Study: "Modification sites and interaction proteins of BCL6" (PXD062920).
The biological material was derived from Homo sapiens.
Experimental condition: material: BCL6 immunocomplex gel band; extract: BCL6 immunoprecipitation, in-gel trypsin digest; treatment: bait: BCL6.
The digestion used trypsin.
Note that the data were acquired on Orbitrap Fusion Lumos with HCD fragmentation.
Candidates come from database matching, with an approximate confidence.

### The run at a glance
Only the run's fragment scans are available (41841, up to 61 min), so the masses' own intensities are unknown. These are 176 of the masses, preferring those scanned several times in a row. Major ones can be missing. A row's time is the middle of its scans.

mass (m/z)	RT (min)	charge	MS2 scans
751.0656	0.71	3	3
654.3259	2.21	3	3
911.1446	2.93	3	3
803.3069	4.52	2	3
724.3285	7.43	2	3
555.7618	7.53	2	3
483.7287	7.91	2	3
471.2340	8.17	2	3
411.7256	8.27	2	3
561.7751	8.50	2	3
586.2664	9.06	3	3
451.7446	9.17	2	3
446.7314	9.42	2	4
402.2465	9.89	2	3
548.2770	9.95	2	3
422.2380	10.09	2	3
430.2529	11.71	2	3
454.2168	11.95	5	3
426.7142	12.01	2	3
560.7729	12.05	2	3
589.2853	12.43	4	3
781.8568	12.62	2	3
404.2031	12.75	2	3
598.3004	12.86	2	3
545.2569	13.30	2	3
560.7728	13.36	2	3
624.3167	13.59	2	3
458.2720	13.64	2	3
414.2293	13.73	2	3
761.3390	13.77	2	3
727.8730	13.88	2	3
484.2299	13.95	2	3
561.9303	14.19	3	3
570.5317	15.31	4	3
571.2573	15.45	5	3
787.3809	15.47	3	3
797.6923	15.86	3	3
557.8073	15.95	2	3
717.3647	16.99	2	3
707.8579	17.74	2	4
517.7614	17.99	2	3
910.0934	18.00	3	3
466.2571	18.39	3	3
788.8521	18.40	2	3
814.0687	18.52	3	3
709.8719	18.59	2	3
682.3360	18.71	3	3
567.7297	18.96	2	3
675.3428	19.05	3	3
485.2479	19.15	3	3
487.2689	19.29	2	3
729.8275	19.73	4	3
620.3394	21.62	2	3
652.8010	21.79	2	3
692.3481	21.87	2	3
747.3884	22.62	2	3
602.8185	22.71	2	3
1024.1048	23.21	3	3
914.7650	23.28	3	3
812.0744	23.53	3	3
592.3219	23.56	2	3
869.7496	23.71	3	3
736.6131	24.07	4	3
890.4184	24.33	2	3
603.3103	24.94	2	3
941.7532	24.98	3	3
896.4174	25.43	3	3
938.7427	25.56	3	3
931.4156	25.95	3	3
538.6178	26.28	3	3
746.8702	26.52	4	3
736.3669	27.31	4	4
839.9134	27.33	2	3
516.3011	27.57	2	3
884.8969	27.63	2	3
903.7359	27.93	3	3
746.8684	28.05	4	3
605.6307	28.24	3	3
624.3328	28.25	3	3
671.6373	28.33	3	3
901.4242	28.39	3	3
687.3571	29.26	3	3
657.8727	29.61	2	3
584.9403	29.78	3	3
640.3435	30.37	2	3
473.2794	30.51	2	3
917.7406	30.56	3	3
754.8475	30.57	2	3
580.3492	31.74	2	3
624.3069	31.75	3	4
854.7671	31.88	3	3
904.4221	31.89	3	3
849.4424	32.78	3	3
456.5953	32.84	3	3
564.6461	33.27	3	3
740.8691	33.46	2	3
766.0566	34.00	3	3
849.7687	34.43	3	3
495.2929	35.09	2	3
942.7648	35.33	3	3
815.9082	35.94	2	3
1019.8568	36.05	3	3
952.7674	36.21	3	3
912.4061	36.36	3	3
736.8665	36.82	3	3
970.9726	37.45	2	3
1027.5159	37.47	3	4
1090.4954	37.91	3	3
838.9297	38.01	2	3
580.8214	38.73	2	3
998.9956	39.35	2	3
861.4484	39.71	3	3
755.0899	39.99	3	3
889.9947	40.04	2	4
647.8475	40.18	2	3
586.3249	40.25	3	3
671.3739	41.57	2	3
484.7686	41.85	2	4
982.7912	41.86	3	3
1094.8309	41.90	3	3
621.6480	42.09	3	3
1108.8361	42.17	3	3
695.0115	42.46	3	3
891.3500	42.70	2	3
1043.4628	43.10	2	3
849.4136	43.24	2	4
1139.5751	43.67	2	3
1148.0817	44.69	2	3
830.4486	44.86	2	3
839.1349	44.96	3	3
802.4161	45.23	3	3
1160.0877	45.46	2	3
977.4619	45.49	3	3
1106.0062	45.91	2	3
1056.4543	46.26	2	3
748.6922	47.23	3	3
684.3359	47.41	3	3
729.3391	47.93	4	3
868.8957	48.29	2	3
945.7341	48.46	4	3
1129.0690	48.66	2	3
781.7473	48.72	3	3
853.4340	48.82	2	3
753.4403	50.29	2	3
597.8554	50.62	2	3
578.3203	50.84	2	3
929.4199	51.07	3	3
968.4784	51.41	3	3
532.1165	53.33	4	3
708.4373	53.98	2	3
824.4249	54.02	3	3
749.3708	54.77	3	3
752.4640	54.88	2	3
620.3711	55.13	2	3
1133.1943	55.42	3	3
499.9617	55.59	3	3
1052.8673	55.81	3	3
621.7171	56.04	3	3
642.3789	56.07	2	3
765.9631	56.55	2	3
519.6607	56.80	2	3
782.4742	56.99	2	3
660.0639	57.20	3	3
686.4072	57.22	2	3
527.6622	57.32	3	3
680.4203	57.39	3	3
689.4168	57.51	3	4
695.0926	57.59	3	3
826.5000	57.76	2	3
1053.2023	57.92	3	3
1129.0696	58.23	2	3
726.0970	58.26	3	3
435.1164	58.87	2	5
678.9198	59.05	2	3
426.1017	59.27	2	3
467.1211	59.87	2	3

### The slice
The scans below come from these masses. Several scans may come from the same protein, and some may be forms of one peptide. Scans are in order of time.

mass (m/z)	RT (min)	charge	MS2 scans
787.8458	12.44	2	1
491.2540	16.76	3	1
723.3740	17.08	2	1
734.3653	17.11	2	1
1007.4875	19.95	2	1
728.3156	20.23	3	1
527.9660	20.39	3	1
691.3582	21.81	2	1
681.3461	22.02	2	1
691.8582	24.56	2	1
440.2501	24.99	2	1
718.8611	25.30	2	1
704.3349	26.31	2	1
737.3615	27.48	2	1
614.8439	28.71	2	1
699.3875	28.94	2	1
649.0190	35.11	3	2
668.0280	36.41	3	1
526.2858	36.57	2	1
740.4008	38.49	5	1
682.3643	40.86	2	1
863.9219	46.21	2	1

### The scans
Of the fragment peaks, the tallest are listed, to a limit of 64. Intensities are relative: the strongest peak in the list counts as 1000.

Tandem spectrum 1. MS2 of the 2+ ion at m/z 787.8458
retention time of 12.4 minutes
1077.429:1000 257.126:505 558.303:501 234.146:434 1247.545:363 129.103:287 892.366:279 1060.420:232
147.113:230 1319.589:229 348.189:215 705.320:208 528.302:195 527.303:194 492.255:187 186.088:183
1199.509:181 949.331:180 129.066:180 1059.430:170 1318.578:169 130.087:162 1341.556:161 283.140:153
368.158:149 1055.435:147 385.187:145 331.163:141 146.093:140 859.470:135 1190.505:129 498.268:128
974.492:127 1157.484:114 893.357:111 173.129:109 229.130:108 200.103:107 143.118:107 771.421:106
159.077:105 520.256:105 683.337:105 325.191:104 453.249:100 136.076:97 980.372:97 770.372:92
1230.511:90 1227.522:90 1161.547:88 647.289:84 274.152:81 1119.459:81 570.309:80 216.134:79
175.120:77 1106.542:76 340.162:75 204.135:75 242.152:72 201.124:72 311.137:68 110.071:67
Peak assignments:
y1 +K 147.113
y2 +S 234.146
y3 +N 348.189
y6 +YTA 683.337
y8 +C[+57.0215]D[+21.9819] 980.372
y9 +P 1077.429
y10 +L 1190.505
y11 +G 1247.545
y12 +A 1318.578
b2 +AG 129.066
b3 +Q 257.126
b5 +AG 385.187
b6 +L 498.268
b9 +PC[+57.0215]D[+21.9819] 892.366
b10 +Y 1055.435
b12 +TA 1227.522
b13 +N 1341.556
y1-H2O 129.103
y1-NH3 130.087
y2-H2O 216.134
y3-NH3 331.163
y9-H2O 1059.430
y9-NH3 1060.420
y11-NH3 1230.511
b4-NH3 311.137
b5-NH3 368.158
a3 229.130
internal-GQ 186.088
internal-QA 200.103
internal-AGL 242.152
immonium Y 136.076
y12 isotope 1319.589
Possible identities:
  AGQAGLPC[+57.0215]DYTANSK, carrying a sodium ion in place of a proton (+21.982 Da) at an undetermined site | fairly confident

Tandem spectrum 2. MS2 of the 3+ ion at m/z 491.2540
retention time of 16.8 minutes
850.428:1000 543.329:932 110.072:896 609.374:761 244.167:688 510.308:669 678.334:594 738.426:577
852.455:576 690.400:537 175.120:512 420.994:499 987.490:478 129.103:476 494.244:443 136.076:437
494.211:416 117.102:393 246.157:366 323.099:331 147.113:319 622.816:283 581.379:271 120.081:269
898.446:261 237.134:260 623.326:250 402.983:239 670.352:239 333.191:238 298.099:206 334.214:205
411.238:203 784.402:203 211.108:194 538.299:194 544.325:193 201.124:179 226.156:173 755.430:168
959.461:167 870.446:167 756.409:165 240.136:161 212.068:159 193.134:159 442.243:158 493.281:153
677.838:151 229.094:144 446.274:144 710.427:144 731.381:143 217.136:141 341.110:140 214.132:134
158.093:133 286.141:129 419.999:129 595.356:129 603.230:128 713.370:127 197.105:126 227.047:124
Peak assignments:
y1 +R 175.120
y2 +A 246.157
y3 +S 333.191
y4 +I 446.274
y5 +P 543.329
y6 +F 690.400
y7 +C[+57.0215] 850.428
y8 +H 987.490
y8^2+ 494.244
y11^2+ +GTV 622.816
y1-NH3 158.093
y12-H2O^2+ 677.838
y12-NH3^2+ 678.334
b2-NH3 211.108
immonium H 110.072
immonium F 120.081
Possible identities:
  VQGTVHC[+57.0215]FPISAR | confident

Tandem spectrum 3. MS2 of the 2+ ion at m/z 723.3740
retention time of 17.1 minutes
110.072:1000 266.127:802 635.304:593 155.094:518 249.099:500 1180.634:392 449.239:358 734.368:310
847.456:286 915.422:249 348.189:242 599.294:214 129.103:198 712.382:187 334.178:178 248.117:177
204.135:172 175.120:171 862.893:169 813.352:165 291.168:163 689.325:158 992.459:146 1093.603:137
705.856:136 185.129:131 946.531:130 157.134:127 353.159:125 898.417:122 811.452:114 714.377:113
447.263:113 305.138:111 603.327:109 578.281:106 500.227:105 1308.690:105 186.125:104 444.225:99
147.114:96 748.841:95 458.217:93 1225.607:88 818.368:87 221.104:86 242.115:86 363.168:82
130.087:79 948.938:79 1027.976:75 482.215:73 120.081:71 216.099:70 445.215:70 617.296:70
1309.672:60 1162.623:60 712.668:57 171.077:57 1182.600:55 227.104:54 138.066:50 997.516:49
Peak assignments:
y1 +K 147.114
y2 +G 204.135
y3 +S 291.168
y4 +G 348.189
y5 +T 449.239
y6 +E 578.281
y7 +G 635.304
y8 +V 734.368
y9 +L 847.456
y10 +V 946.531
y11 +F 1093.603
y12 +S 1180.634
y13 +Q 1308.690
b2 +HQ 266.127
b3 +S 353.159
b4 +F 500.227
b5 +V 599.294
b6 +L 712.382
b7 +V 811.452
b9 +GE 997.516
y1-H2O 129.103
y1-NH3 130.087
y2-H2O 186.125
y7-H2O 617.296
y12-H2O 1162.623
b2-H2O 248.117
b2-NH3 249.099
b4-H2O 482.215
prec-H2O^2+ 714.377
internal-QS 216.099
internal-SFV 334.178
internal-QSF 363.168
internal-SFVL 447.263
immonium H 110.072
immonium F 120.081
Possible identities:
  HQSFVLVGETGSGK | confident

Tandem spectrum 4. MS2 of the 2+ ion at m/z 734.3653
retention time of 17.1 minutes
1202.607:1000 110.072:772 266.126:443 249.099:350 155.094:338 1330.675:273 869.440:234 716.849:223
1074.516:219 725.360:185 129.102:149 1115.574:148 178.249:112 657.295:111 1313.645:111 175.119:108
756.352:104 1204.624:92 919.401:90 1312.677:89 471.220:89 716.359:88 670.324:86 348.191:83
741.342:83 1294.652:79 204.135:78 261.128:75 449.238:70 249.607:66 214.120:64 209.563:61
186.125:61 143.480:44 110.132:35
Relative to scan 3, this peptide measures about 21.98 Da heavier. Shared peaks include that scan's b2, y2, y4 and y5. Shifted by that mass: that scan's y8 to 756.352, y9 to 869.440, y11 to 1115.574, y12 to 1202.607, y13 to 1330.675.
Peak assignments:
y2 +GK 204.135
y4 +GS 348.191
y5 +T 449.238
y8 +VGE[+21.9819] 756.352
y9 +L 869.440
y11 +FV 1115.574
y12 +S 1202.607
y13 +Q 1330.675
b2 +HQ 266.126
y1-H2O 129.102
y2-H2O 186.125
y13-NH3 1313.645
b2-NH3 249.099
prec-H2O^2+ 725.360
immonium H 110.072
Possible identities:
  HQSFVLVGETGSGK plus a sodium ion in place of a proton (+21.982 Da), site not determined | fairly confident

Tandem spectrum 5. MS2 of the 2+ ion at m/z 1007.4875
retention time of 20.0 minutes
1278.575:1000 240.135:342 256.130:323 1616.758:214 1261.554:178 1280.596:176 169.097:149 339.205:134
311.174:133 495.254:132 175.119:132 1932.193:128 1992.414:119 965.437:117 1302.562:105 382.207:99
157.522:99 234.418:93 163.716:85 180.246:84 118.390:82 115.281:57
Peak assignments:
y1 +R 175.119
y10 965.437
y13 +PSE 1278.575
y17 1616.758
b3 +AAP 240.135
b4 +A 311.174
b6 +SP 495.254
y13-NH3 1261.554
internal-AP 169.097
internal-PAS 256.130
internal-PAAV 339.205
Possible identities:
  AAPASPAAVPSEGSGGSTTGWR | fairly confident

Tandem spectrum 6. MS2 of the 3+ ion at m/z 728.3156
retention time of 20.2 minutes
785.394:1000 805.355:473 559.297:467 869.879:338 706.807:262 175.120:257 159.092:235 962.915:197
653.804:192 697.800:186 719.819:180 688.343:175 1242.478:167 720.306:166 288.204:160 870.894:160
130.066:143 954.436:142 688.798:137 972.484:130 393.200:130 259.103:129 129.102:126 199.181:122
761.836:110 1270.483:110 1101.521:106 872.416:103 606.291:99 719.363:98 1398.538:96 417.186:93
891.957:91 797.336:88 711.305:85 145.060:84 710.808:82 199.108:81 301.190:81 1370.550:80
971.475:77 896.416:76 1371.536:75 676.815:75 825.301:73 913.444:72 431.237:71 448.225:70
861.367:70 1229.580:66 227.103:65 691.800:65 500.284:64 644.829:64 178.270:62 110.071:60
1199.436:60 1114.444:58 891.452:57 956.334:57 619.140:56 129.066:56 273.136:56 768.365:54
Peak assignments:
y1 +R 175.120
y4 +GAQ 431.237
y6 +GA 559.297
y7 +E 688.343
y8 +P 785.394
y8^2+ 393.200
y9 +Q 913.444
y15^2+ 761.836
y16^2+ +S 805.355
y17^2+ +E 869.879
y18^2+ +W 962.915
b2 +SG 145.060
b3 +N 259.103
b9 956.334
b11 +WG 1199.436
b12 +A 1270.483
b13 +Q 1398.538
y8-NH3 768.365
y9-NH3 896.416
y9-H2O^2+ 448.225
y17-NH3^2+ 861.367
a12 1242.478
a13 1370.550
internal-GA 129.066
internal-PE-CO 199.108
internal-PE 227.103
immonium W 159.092
Possible identities:
  SGNWESSEGWGAQPEGAGAQR + a sodium ion in place of a proton (+21.982 Da) (site open) | fairly confident

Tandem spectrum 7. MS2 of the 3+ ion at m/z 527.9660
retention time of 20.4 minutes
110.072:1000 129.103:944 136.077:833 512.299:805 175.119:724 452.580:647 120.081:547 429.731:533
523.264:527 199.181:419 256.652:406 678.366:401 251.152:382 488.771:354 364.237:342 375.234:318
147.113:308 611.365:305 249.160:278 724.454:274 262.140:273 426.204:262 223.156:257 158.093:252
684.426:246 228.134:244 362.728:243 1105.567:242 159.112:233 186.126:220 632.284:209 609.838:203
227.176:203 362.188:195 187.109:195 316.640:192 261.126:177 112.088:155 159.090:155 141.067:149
Peak assignments:
y1 +R 175.119
y3 +VT 375.234
y4 +H 512.299
y4^2+ 256.652
y5 +V 611.365
y6 +L 724.454
y6^2+ 362.728
y8^2+ +HD 488.771
y9 +E 1105.567
y10^2+ +L 609.838
y11^2+ +H 678.366
y11^3+ 452.580
b2 +IL 227.176
b3 +H 364.237
b7^2+ 429.731
y1-NH3 158.093
a2 199.181
internal-LH-CO 223.156
internal-LH 251.152
immonium H 110.072
immonium R-NH3 112.088
Possible identities:
  ILHLEHDLVHVTR | confident

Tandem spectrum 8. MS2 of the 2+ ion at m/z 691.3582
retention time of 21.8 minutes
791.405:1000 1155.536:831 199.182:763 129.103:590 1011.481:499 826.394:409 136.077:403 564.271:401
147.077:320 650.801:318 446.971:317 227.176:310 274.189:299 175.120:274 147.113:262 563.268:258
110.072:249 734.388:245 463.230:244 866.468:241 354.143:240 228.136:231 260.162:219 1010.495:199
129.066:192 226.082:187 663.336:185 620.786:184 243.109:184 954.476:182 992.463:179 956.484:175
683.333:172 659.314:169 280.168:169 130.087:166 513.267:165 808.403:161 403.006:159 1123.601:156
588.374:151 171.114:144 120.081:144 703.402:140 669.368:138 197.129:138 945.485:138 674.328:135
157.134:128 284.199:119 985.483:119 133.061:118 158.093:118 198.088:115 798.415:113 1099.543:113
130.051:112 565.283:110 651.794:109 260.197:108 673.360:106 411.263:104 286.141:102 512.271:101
Peak assignments:
y1 +R 175.120
y5 463.230
y6 +T 564.271
y8 +GL 734.388
y9 +G 791.405
y10 +Y 954.476
y11 +G 1011.481
y13 +GS 1155.536
b2 +LL 227.176
b3 +G 284.199
y1-NH3 158.093
a2 199.182
internal-GGL 228.136
immonium Y 136.077
Possible identities:
  LLGSGYGGLTGGSSR | confident

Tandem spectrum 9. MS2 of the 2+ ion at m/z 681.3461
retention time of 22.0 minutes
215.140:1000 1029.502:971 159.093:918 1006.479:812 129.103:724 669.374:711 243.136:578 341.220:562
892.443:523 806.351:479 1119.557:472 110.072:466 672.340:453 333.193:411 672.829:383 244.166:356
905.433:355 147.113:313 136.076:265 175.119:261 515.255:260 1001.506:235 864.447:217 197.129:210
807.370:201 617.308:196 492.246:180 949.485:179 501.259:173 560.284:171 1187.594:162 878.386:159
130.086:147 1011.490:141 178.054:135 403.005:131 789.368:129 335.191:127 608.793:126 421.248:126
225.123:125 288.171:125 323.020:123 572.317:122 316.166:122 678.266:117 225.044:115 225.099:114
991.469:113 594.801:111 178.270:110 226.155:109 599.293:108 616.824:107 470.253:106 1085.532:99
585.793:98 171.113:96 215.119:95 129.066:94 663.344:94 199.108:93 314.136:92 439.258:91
Peak assignments:
y1 +K 147.113
y2 +W 333.193
y3 +H 470.253
y6 +GQE[+21.9819] 806.351
y7 +V 905.433
y8 +T 1006.479
y9 +L 1119.557
y9^2+ 560.284
y10^2+ +L 616.824
b2 +EL 243.136
b8 892.443
b9 +H 1029.502
b9^2+ 515.255
y1-H2O 129.103
y1-NH3 130.086
y2-NH3 316.166
b2-H2O 225.123
b4-H2O 439.258
b9-H2O 1011.490
b10-H2O^2+ 599.293
a2 215.140
a8 864.447
a9 1001.506
prec-H2O^2+ 672.340
prec-NH3^2+ 672.829
immonium H 110.072
immonium W 159.093
Possible identities:
  ELLTVGQEHWK with a sodium ion in place of a proton (+21.982 Da); the site is not settled | fairly confident

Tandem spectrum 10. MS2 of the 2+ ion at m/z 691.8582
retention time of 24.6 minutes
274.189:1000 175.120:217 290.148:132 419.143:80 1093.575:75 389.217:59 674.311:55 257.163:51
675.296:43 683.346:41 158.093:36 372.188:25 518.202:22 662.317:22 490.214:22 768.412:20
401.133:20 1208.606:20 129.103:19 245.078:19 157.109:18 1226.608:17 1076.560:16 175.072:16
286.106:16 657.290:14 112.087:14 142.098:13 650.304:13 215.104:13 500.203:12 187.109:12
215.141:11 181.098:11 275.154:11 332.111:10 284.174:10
Peak assignments:
y1 +R 175.120
y2 +D 290.148
y10 1226.608
b6 768.412
b9 +PID 1093.575
b10 +D 1208.606
y1-H2O 157.109
y1-NH3 158.093
b9-NH3 1076.560
prec-NH3^2+ 683.346
immonium R-NH3 112.087
Possible identities:
  RYLTSFPIDDR | fairly confident

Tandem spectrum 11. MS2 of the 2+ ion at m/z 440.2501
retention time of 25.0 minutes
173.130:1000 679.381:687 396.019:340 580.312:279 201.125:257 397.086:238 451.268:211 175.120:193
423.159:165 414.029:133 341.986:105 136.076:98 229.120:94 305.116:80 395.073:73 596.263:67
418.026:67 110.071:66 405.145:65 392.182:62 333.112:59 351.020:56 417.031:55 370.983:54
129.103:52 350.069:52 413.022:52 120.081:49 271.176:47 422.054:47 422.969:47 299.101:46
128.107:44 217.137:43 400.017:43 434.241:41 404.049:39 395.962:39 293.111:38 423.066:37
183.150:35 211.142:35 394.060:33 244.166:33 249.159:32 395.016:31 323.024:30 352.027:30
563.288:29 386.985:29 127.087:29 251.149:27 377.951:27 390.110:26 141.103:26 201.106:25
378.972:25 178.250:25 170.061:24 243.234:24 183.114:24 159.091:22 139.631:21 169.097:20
Peak assignments:
y1 +R 175.120
y3 +IY 451.268
y4 +E 580.312
y5 +V 679.381
b2 +SL 201.125
y3-NH3 434.241
y4-NH3 563.288
b2-H2O 183.114
a2 173.130
internal-VE 229.120
immonium Y 136.076
Possible identities:
  SLVEIYR | fairly confident

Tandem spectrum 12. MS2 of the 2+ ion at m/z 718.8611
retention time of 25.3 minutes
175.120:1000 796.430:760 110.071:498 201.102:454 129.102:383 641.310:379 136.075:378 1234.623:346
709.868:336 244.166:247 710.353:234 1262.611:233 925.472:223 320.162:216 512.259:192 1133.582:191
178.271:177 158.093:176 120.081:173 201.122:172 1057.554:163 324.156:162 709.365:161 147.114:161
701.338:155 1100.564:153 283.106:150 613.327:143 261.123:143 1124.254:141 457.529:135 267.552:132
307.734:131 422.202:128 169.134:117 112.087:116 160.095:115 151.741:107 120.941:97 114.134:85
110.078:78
Peak assignments: no assignments
Possible identities: no peptide assigned

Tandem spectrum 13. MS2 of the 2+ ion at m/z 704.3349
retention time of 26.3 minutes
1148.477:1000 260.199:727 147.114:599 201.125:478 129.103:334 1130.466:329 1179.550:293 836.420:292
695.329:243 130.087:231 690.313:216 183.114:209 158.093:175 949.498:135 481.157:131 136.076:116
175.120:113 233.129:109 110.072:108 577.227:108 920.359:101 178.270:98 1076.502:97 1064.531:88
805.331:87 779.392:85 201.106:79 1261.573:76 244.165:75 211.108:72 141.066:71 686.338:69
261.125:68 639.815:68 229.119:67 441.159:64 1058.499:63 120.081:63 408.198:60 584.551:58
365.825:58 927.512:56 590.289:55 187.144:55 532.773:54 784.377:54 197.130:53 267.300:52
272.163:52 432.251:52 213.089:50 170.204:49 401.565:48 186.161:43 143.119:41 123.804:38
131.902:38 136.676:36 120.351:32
Peak assignments:
y1 +K 147.114
y2 +I 260.199
y4 +GD 432.251
y7 +PE[+21.9819]V 779.392
y8 +G 836.420
y9 +L 949.498
y10 +D 1064.531
y10^2+ 532.773
y11 +D 1179.550
y11^2+ 590.289
y12^2+ +V 639.815
b2 +EV 229.119
b11 1148.477
b12 +I 1261.573
y1-H2O 129.103
y1-NH3 130.087
b2-H2O 211.108
b4-H2O 441.159
b11-H2O 1130.466
a2 201.125
prec-H2O^2+ 695.329
Possible identities:
  EVDDLGPEVGDIK + a sodium ion in place of a proton (+21.982 Da) (site open) | fairly confident

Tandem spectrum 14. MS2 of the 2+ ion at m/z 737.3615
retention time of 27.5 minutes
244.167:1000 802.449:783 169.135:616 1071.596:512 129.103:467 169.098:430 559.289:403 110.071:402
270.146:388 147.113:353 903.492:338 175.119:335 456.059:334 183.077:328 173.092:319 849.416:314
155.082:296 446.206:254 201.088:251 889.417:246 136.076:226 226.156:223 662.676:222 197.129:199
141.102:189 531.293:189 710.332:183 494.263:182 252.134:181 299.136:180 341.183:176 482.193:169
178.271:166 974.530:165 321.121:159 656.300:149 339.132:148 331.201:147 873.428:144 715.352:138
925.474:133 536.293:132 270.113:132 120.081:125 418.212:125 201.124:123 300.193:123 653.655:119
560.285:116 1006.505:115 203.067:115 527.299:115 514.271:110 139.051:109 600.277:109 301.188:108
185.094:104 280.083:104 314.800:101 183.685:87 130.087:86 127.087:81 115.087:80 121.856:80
Peak assignments:
y1 +K 147.113
y2 +P 244.167
y7 802.449
y8 +T 903.492
y9 +A 974.530
y10 +P 1071.596
y10^2+ 536.293
b2 +EA 201.088
y1-H2O 129.103
y1-NH3 130.087
y2-H2O 226.156
y10-H2O^2+ 527.299
b2-H2O 183.077
b3-H2O 270.113
b5-H2O 482.193
a2 173.092
internal-PAT-H2O 252.134
internal-PAT 270.146
internal-PSN 299.136
internal-PSNF 446.206
internal-PSNFL 559.289
immonium F 120.081
Possible identities:
  EASDPATPSNFLPK | confident

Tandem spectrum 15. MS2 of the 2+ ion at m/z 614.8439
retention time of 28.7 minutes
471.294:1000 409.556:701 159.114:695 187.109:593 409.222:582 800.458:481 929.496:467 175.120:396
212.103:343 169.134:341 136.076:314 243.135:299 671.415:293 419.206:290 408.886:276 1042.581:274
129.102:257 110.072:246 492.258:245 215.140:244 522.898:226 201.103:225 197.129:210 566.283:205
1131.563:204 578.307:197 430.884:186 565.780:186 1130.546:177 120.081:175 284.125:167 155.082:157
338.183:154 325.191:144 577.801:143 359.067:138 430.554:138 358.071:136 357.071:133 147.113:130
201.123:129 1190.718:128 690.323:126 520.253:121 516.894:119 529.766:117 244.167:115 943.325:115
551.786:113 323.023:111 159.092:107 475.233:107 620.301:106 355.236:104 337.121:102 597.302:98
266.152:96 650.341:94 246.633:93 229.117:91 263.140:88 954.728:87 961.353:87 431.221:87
Peak assignments:
y1 +K 147.113
y6 671.415
y7 +E 800.458
y8 +E 929.496
y9 +I 1042.581
b2 +VS 187.109
y1-H2O 129.102
a2 159.114
internal-PEG 284.125
Possible identities:
  VSIEEPEGKLK | confident

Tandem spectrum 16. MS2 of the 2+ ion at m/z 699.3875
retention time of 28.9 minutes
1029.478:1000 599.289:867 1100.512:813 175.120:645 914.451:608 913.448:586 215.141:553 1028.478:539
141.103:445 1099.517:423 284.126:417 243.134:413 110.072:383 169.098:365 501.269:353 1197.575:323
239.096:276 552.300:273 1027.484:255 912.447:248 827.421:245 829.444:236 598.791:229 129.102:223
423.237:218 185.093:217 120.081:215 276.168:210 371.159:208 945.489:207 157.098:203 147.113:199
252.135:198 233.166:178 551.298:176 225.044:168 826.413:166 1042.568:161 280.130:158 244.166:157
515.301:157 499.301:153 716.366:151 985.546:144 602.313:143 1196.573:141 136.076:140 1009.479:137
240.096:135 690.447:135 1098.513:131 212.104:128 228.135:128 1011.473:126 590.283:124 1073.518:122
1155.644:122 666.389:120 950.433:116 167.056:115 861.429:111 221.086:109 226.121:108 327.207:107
Peak assignments:
y1 +K 147.113
y4 +PQE 501.269
y5 +T 602.313
y6 +N 716.366
y7 +I 829.444
y9 +GV 985.546
y10 +G 1042.568
y11 +L 1155.644
b2 +LE 243.134
y1-H2O 129.102
a2 215.141
Possible identities:
  LELGGVINTPQEK | fairly confident

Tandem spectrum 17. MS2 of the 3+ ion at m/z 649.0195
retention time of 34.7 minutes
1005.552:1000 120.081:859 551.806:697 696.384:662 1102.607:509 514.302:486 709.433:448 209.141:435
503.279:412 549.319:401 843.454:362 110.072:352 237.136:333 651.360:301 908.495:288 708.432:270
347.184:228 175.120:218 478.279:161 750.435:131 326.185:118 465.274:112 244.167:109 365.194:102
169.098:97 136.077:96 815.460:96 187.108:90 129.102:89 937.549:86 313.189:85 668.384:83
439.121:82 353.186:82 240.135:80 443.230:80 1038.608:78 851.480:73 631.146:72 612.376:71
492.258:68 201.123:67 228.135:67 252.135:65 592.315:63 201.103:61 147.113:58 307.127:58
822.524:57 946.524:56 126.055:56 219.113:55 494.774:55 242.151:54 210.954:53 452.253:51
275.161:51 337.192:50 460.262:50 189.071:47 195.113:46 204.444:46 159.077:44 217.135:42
Peak assignments:
y1 +R 175.120
y4 +PLE 514.302
y5 +H 651.360
y5^2+ 326.185
y6 +V 750.435
y7 +T 851.480
y8 +G 908.495
y9 +P 1005.552
y9^2+ 503.279
y10 +P 1102.607
y10^2+ 551.806
b2 +HV 237.136
b3 +Q 365.194
b4 +L 478.279
b5 +A 549.319
b5^2+ 275.161
b6 +F 696.384
b7 +F 843.454
y9-NH3^2+ 494.774
b3-H2O 347.184
b4-H2O 460.262
a2 209.141
a7 815.460
internal-GT 159.077
internal-PP 195.113
internal-TV 201.123
internal-AF 219.113
internal-VQ 228.135
internal-QL 242.151
internal-PPG 252.135
internal-QLA 313.189
internal-PPGT 353.186
internal-PPGTV 452.253
internal-PGTVH 492.258
immonium H 110.072
immonium F 120.081
Possible identities:
  HVQLAFFPPGTVHPLER | confident

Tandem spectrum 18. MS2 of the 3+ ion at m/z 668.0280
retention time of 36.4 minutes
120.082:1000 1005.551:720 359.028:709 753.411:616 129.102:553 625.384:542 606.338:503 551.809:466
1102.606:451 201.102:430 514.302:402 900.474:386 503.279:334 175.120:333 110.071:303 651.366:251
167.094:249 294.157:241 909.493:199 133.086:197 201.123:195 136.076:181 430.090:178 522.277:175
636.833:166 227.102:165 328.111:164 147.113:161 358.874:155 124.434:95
Against scan 17, the neutral mass is about 57.03 Da heavier. Recurring here: scan 17's y1, y4, y5, y9, y9^2+, y10 and y10^2+. Moved by the same mass: scan 17's b2 to 294.157, b5 to 606.338, b6 to 753.411, b7 to 900.474.
Peak assignments:
y1 +R 175.120
y4 +PLE 514.302
y5 +H 651.366
y9 1005.551
y9^2+ 503.279
y10 +P 1102.606
y10^2+ 551.809
b2 +H[+57.0215]V 294.157
b5 +QLA 606.338
b6 +F 753.411
b7 +F 900.474
a1 167.094
internal-TV 201.123
immonium H 110.071
immonium F 120.082
Possible identities:
  H[+57.0215]VQLAFFPPGTVHPLER | tentative
  [+57.0215]-HVQLAFFPPGTVHPLER | doubtful
The peaks do not settle the modification site.

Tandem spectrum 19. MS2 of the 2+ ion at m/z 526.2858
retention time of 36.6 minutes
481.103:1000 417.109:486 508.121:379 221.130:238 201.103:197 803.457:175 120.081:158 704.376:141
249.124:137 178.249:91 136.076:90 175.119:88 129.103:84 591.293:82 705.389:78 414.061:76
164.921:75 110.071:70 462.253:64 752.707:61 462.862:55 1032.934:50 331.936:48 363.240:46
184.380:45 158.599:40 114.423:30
Peak assignments:
y1 +R 175.119
y4 +VMG 462.253
y5 +E 591.293
y6 +L 704.376
y7 +V 803.457
b2 +TF 249.124
a2 221.130
immonium F 120.081
Possible identities:
  TFVLEVMGR | confident

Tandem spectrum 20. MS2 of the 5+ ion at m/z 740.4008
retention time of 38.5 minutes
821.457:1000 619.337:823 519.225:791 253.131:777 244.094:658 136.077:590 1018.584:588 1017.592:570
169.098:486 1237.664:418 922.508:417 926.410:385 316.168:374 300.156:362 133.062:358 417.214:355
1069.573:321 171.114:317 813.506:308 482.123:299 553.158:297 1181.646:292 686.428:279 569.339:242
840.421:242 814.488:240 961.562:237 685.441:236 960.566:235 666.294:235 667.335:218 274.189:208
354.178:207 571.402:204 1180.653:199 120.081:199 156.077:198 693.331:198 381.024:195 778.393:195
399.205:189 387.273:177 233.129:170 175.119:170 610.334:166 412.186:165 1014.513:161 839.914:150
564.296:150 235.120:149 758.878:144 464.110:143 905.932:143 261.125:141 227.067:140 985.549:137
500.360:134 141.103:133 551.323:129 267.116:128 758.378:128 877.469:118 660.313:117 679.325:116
Peak assignments: no assignments
Possible identities: none found

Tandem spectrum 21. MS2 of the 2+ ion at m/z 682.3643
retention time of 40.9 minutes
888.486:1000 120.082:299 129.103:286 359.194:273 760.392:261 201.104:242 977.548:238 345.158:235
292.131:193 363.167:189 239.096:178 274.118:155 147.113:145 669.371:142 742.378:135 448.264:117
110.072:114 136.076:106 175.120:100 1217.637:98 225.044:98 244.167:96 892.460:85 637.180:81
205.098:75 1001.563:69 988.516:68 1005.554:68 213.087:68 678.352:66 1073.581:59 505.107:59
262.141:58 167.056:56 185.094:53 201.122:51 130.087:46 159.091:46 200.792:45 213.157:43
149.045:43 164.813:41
Peak assignments: no assignments
Possible identities: unidentified

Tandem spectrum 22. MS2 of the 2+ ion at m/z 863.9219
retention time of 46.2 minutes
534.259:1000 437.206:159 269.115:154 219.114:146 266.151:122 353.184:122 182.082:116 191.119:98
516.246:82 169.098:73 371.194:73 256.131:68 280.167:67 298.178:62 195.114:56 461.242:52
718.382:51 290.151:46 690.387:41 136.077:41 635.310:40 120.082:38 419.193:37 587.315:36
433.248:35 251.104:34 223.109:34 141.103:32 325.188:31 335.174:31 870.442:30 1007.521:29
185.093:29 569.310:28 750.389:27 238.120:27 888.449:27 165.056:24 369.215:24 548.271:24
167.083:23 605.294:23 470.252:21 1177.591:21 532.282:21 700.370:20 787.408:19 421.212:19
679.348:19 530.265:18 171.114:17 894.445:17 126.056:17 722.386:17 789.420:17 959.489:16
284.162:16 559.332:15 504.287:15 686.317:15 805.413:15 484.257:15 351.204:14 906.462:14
Peak assignments:
y4 548.271
b2 +PS 185.093
b3 +L 298.178
b4 +A 369.215
y4-H2O 530.265
b2-H2O 167.083
b3-H2O 280.167
b4-H2O 351.204
Possible identities:
  PSLASQTNVGSHC[+57.0215]RGR | tentative

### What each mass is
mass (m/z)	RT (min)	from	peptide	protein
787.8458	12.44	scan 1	AGQAGLPC[+57.0215]DYTANSK with a sodium ion in place of a proton (+21.982 Da); the site is not settled	CENPB
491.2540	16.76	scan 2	VQGTVHC[+57.0215]FPISAR	RANBP10
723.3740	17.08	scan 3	HQSFVLVGETGSGK	DHX15
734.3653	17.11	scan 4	HQSFVLVGETGSGK, carrying a sodium ion in place of a proton (+21.982 Da) at an undetermined site	DHX15
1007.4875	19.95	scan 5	AAPASPAAVPSEGSGGSTTGWR	CENPB
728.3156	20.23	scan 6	SGNWESSEGWGAQPEGAGAQR with a sodium ion in place of a proton (+21.982 Da); the site is not settled	SNX9
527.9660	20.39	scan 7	ILHLEHDLVHVTR	CENPB
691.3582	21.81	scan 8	LLGSGYGGLTGGSSR	CLASP1
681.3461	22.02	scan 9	ELLTVGQEHWK with a sodium ion in place of a proton (+21.982 Da); the site is not settled	SNX9
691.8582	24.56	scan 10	RYLTSFPIDDR	CENPB
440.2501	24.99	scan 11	SLVEIYR	CLASP1
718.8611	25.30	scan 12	no label	-
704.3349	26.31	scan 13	EVDDLGPEVGDIK, carrying a sodium ion in place of a proton (+21.982 Da) at an undetermined site	DHX15
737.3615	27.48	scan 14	EASDPATPSNFLPK	PKN3
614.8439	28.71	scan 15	VSIEEPEGKLK	AHNAK
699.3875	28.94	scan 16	LELGGVINTPQEK	BBS7
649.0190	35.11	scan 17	HVQLAFFPPGTVHPLER	CENPB
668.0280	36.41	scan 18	H[+57.0215]VQLAFFPPGTVHPLER (uncertain)	CENPB, if the peptide is right
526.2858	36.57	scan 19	TFVLEVMGR	PFKM (or a close relative)
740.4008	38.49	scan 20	no label	-
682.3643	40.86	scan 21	no label	-
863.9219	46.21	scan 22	PSLASQTNVGSHC[+57.0215]RGR (only a guess)	-

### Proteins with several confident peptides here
- Scans 1, 5, 7, 10 and 17: 5 peptides of Major centromere autoantigen B (CENPB, P07199). These scans cover residues 152-173, 252-266, 311-327, 556-566 and 571-583 of its 599 residues. Scan 18 may belong here too.
- Scans 3, 4 and 13: 2 peptides of ATP-dependent RNA helicase DHX15 (DHX15, O43143). These scans cover residues 153-166 and 372-384 of its 795 residues.
- Scans 6 and 9: 2 peptides of Sorting nexin-9 (SNX9, Q9Y5X1). These scans cover residues 116-136 and 415-425 of its 595 residues.
- Scans 8 and 11: 2 peptides of CLIP-associating protein 1 (CLASP1, Q7Z460). These scans cover residues 190-196 and 692-706 of its 1538 residues.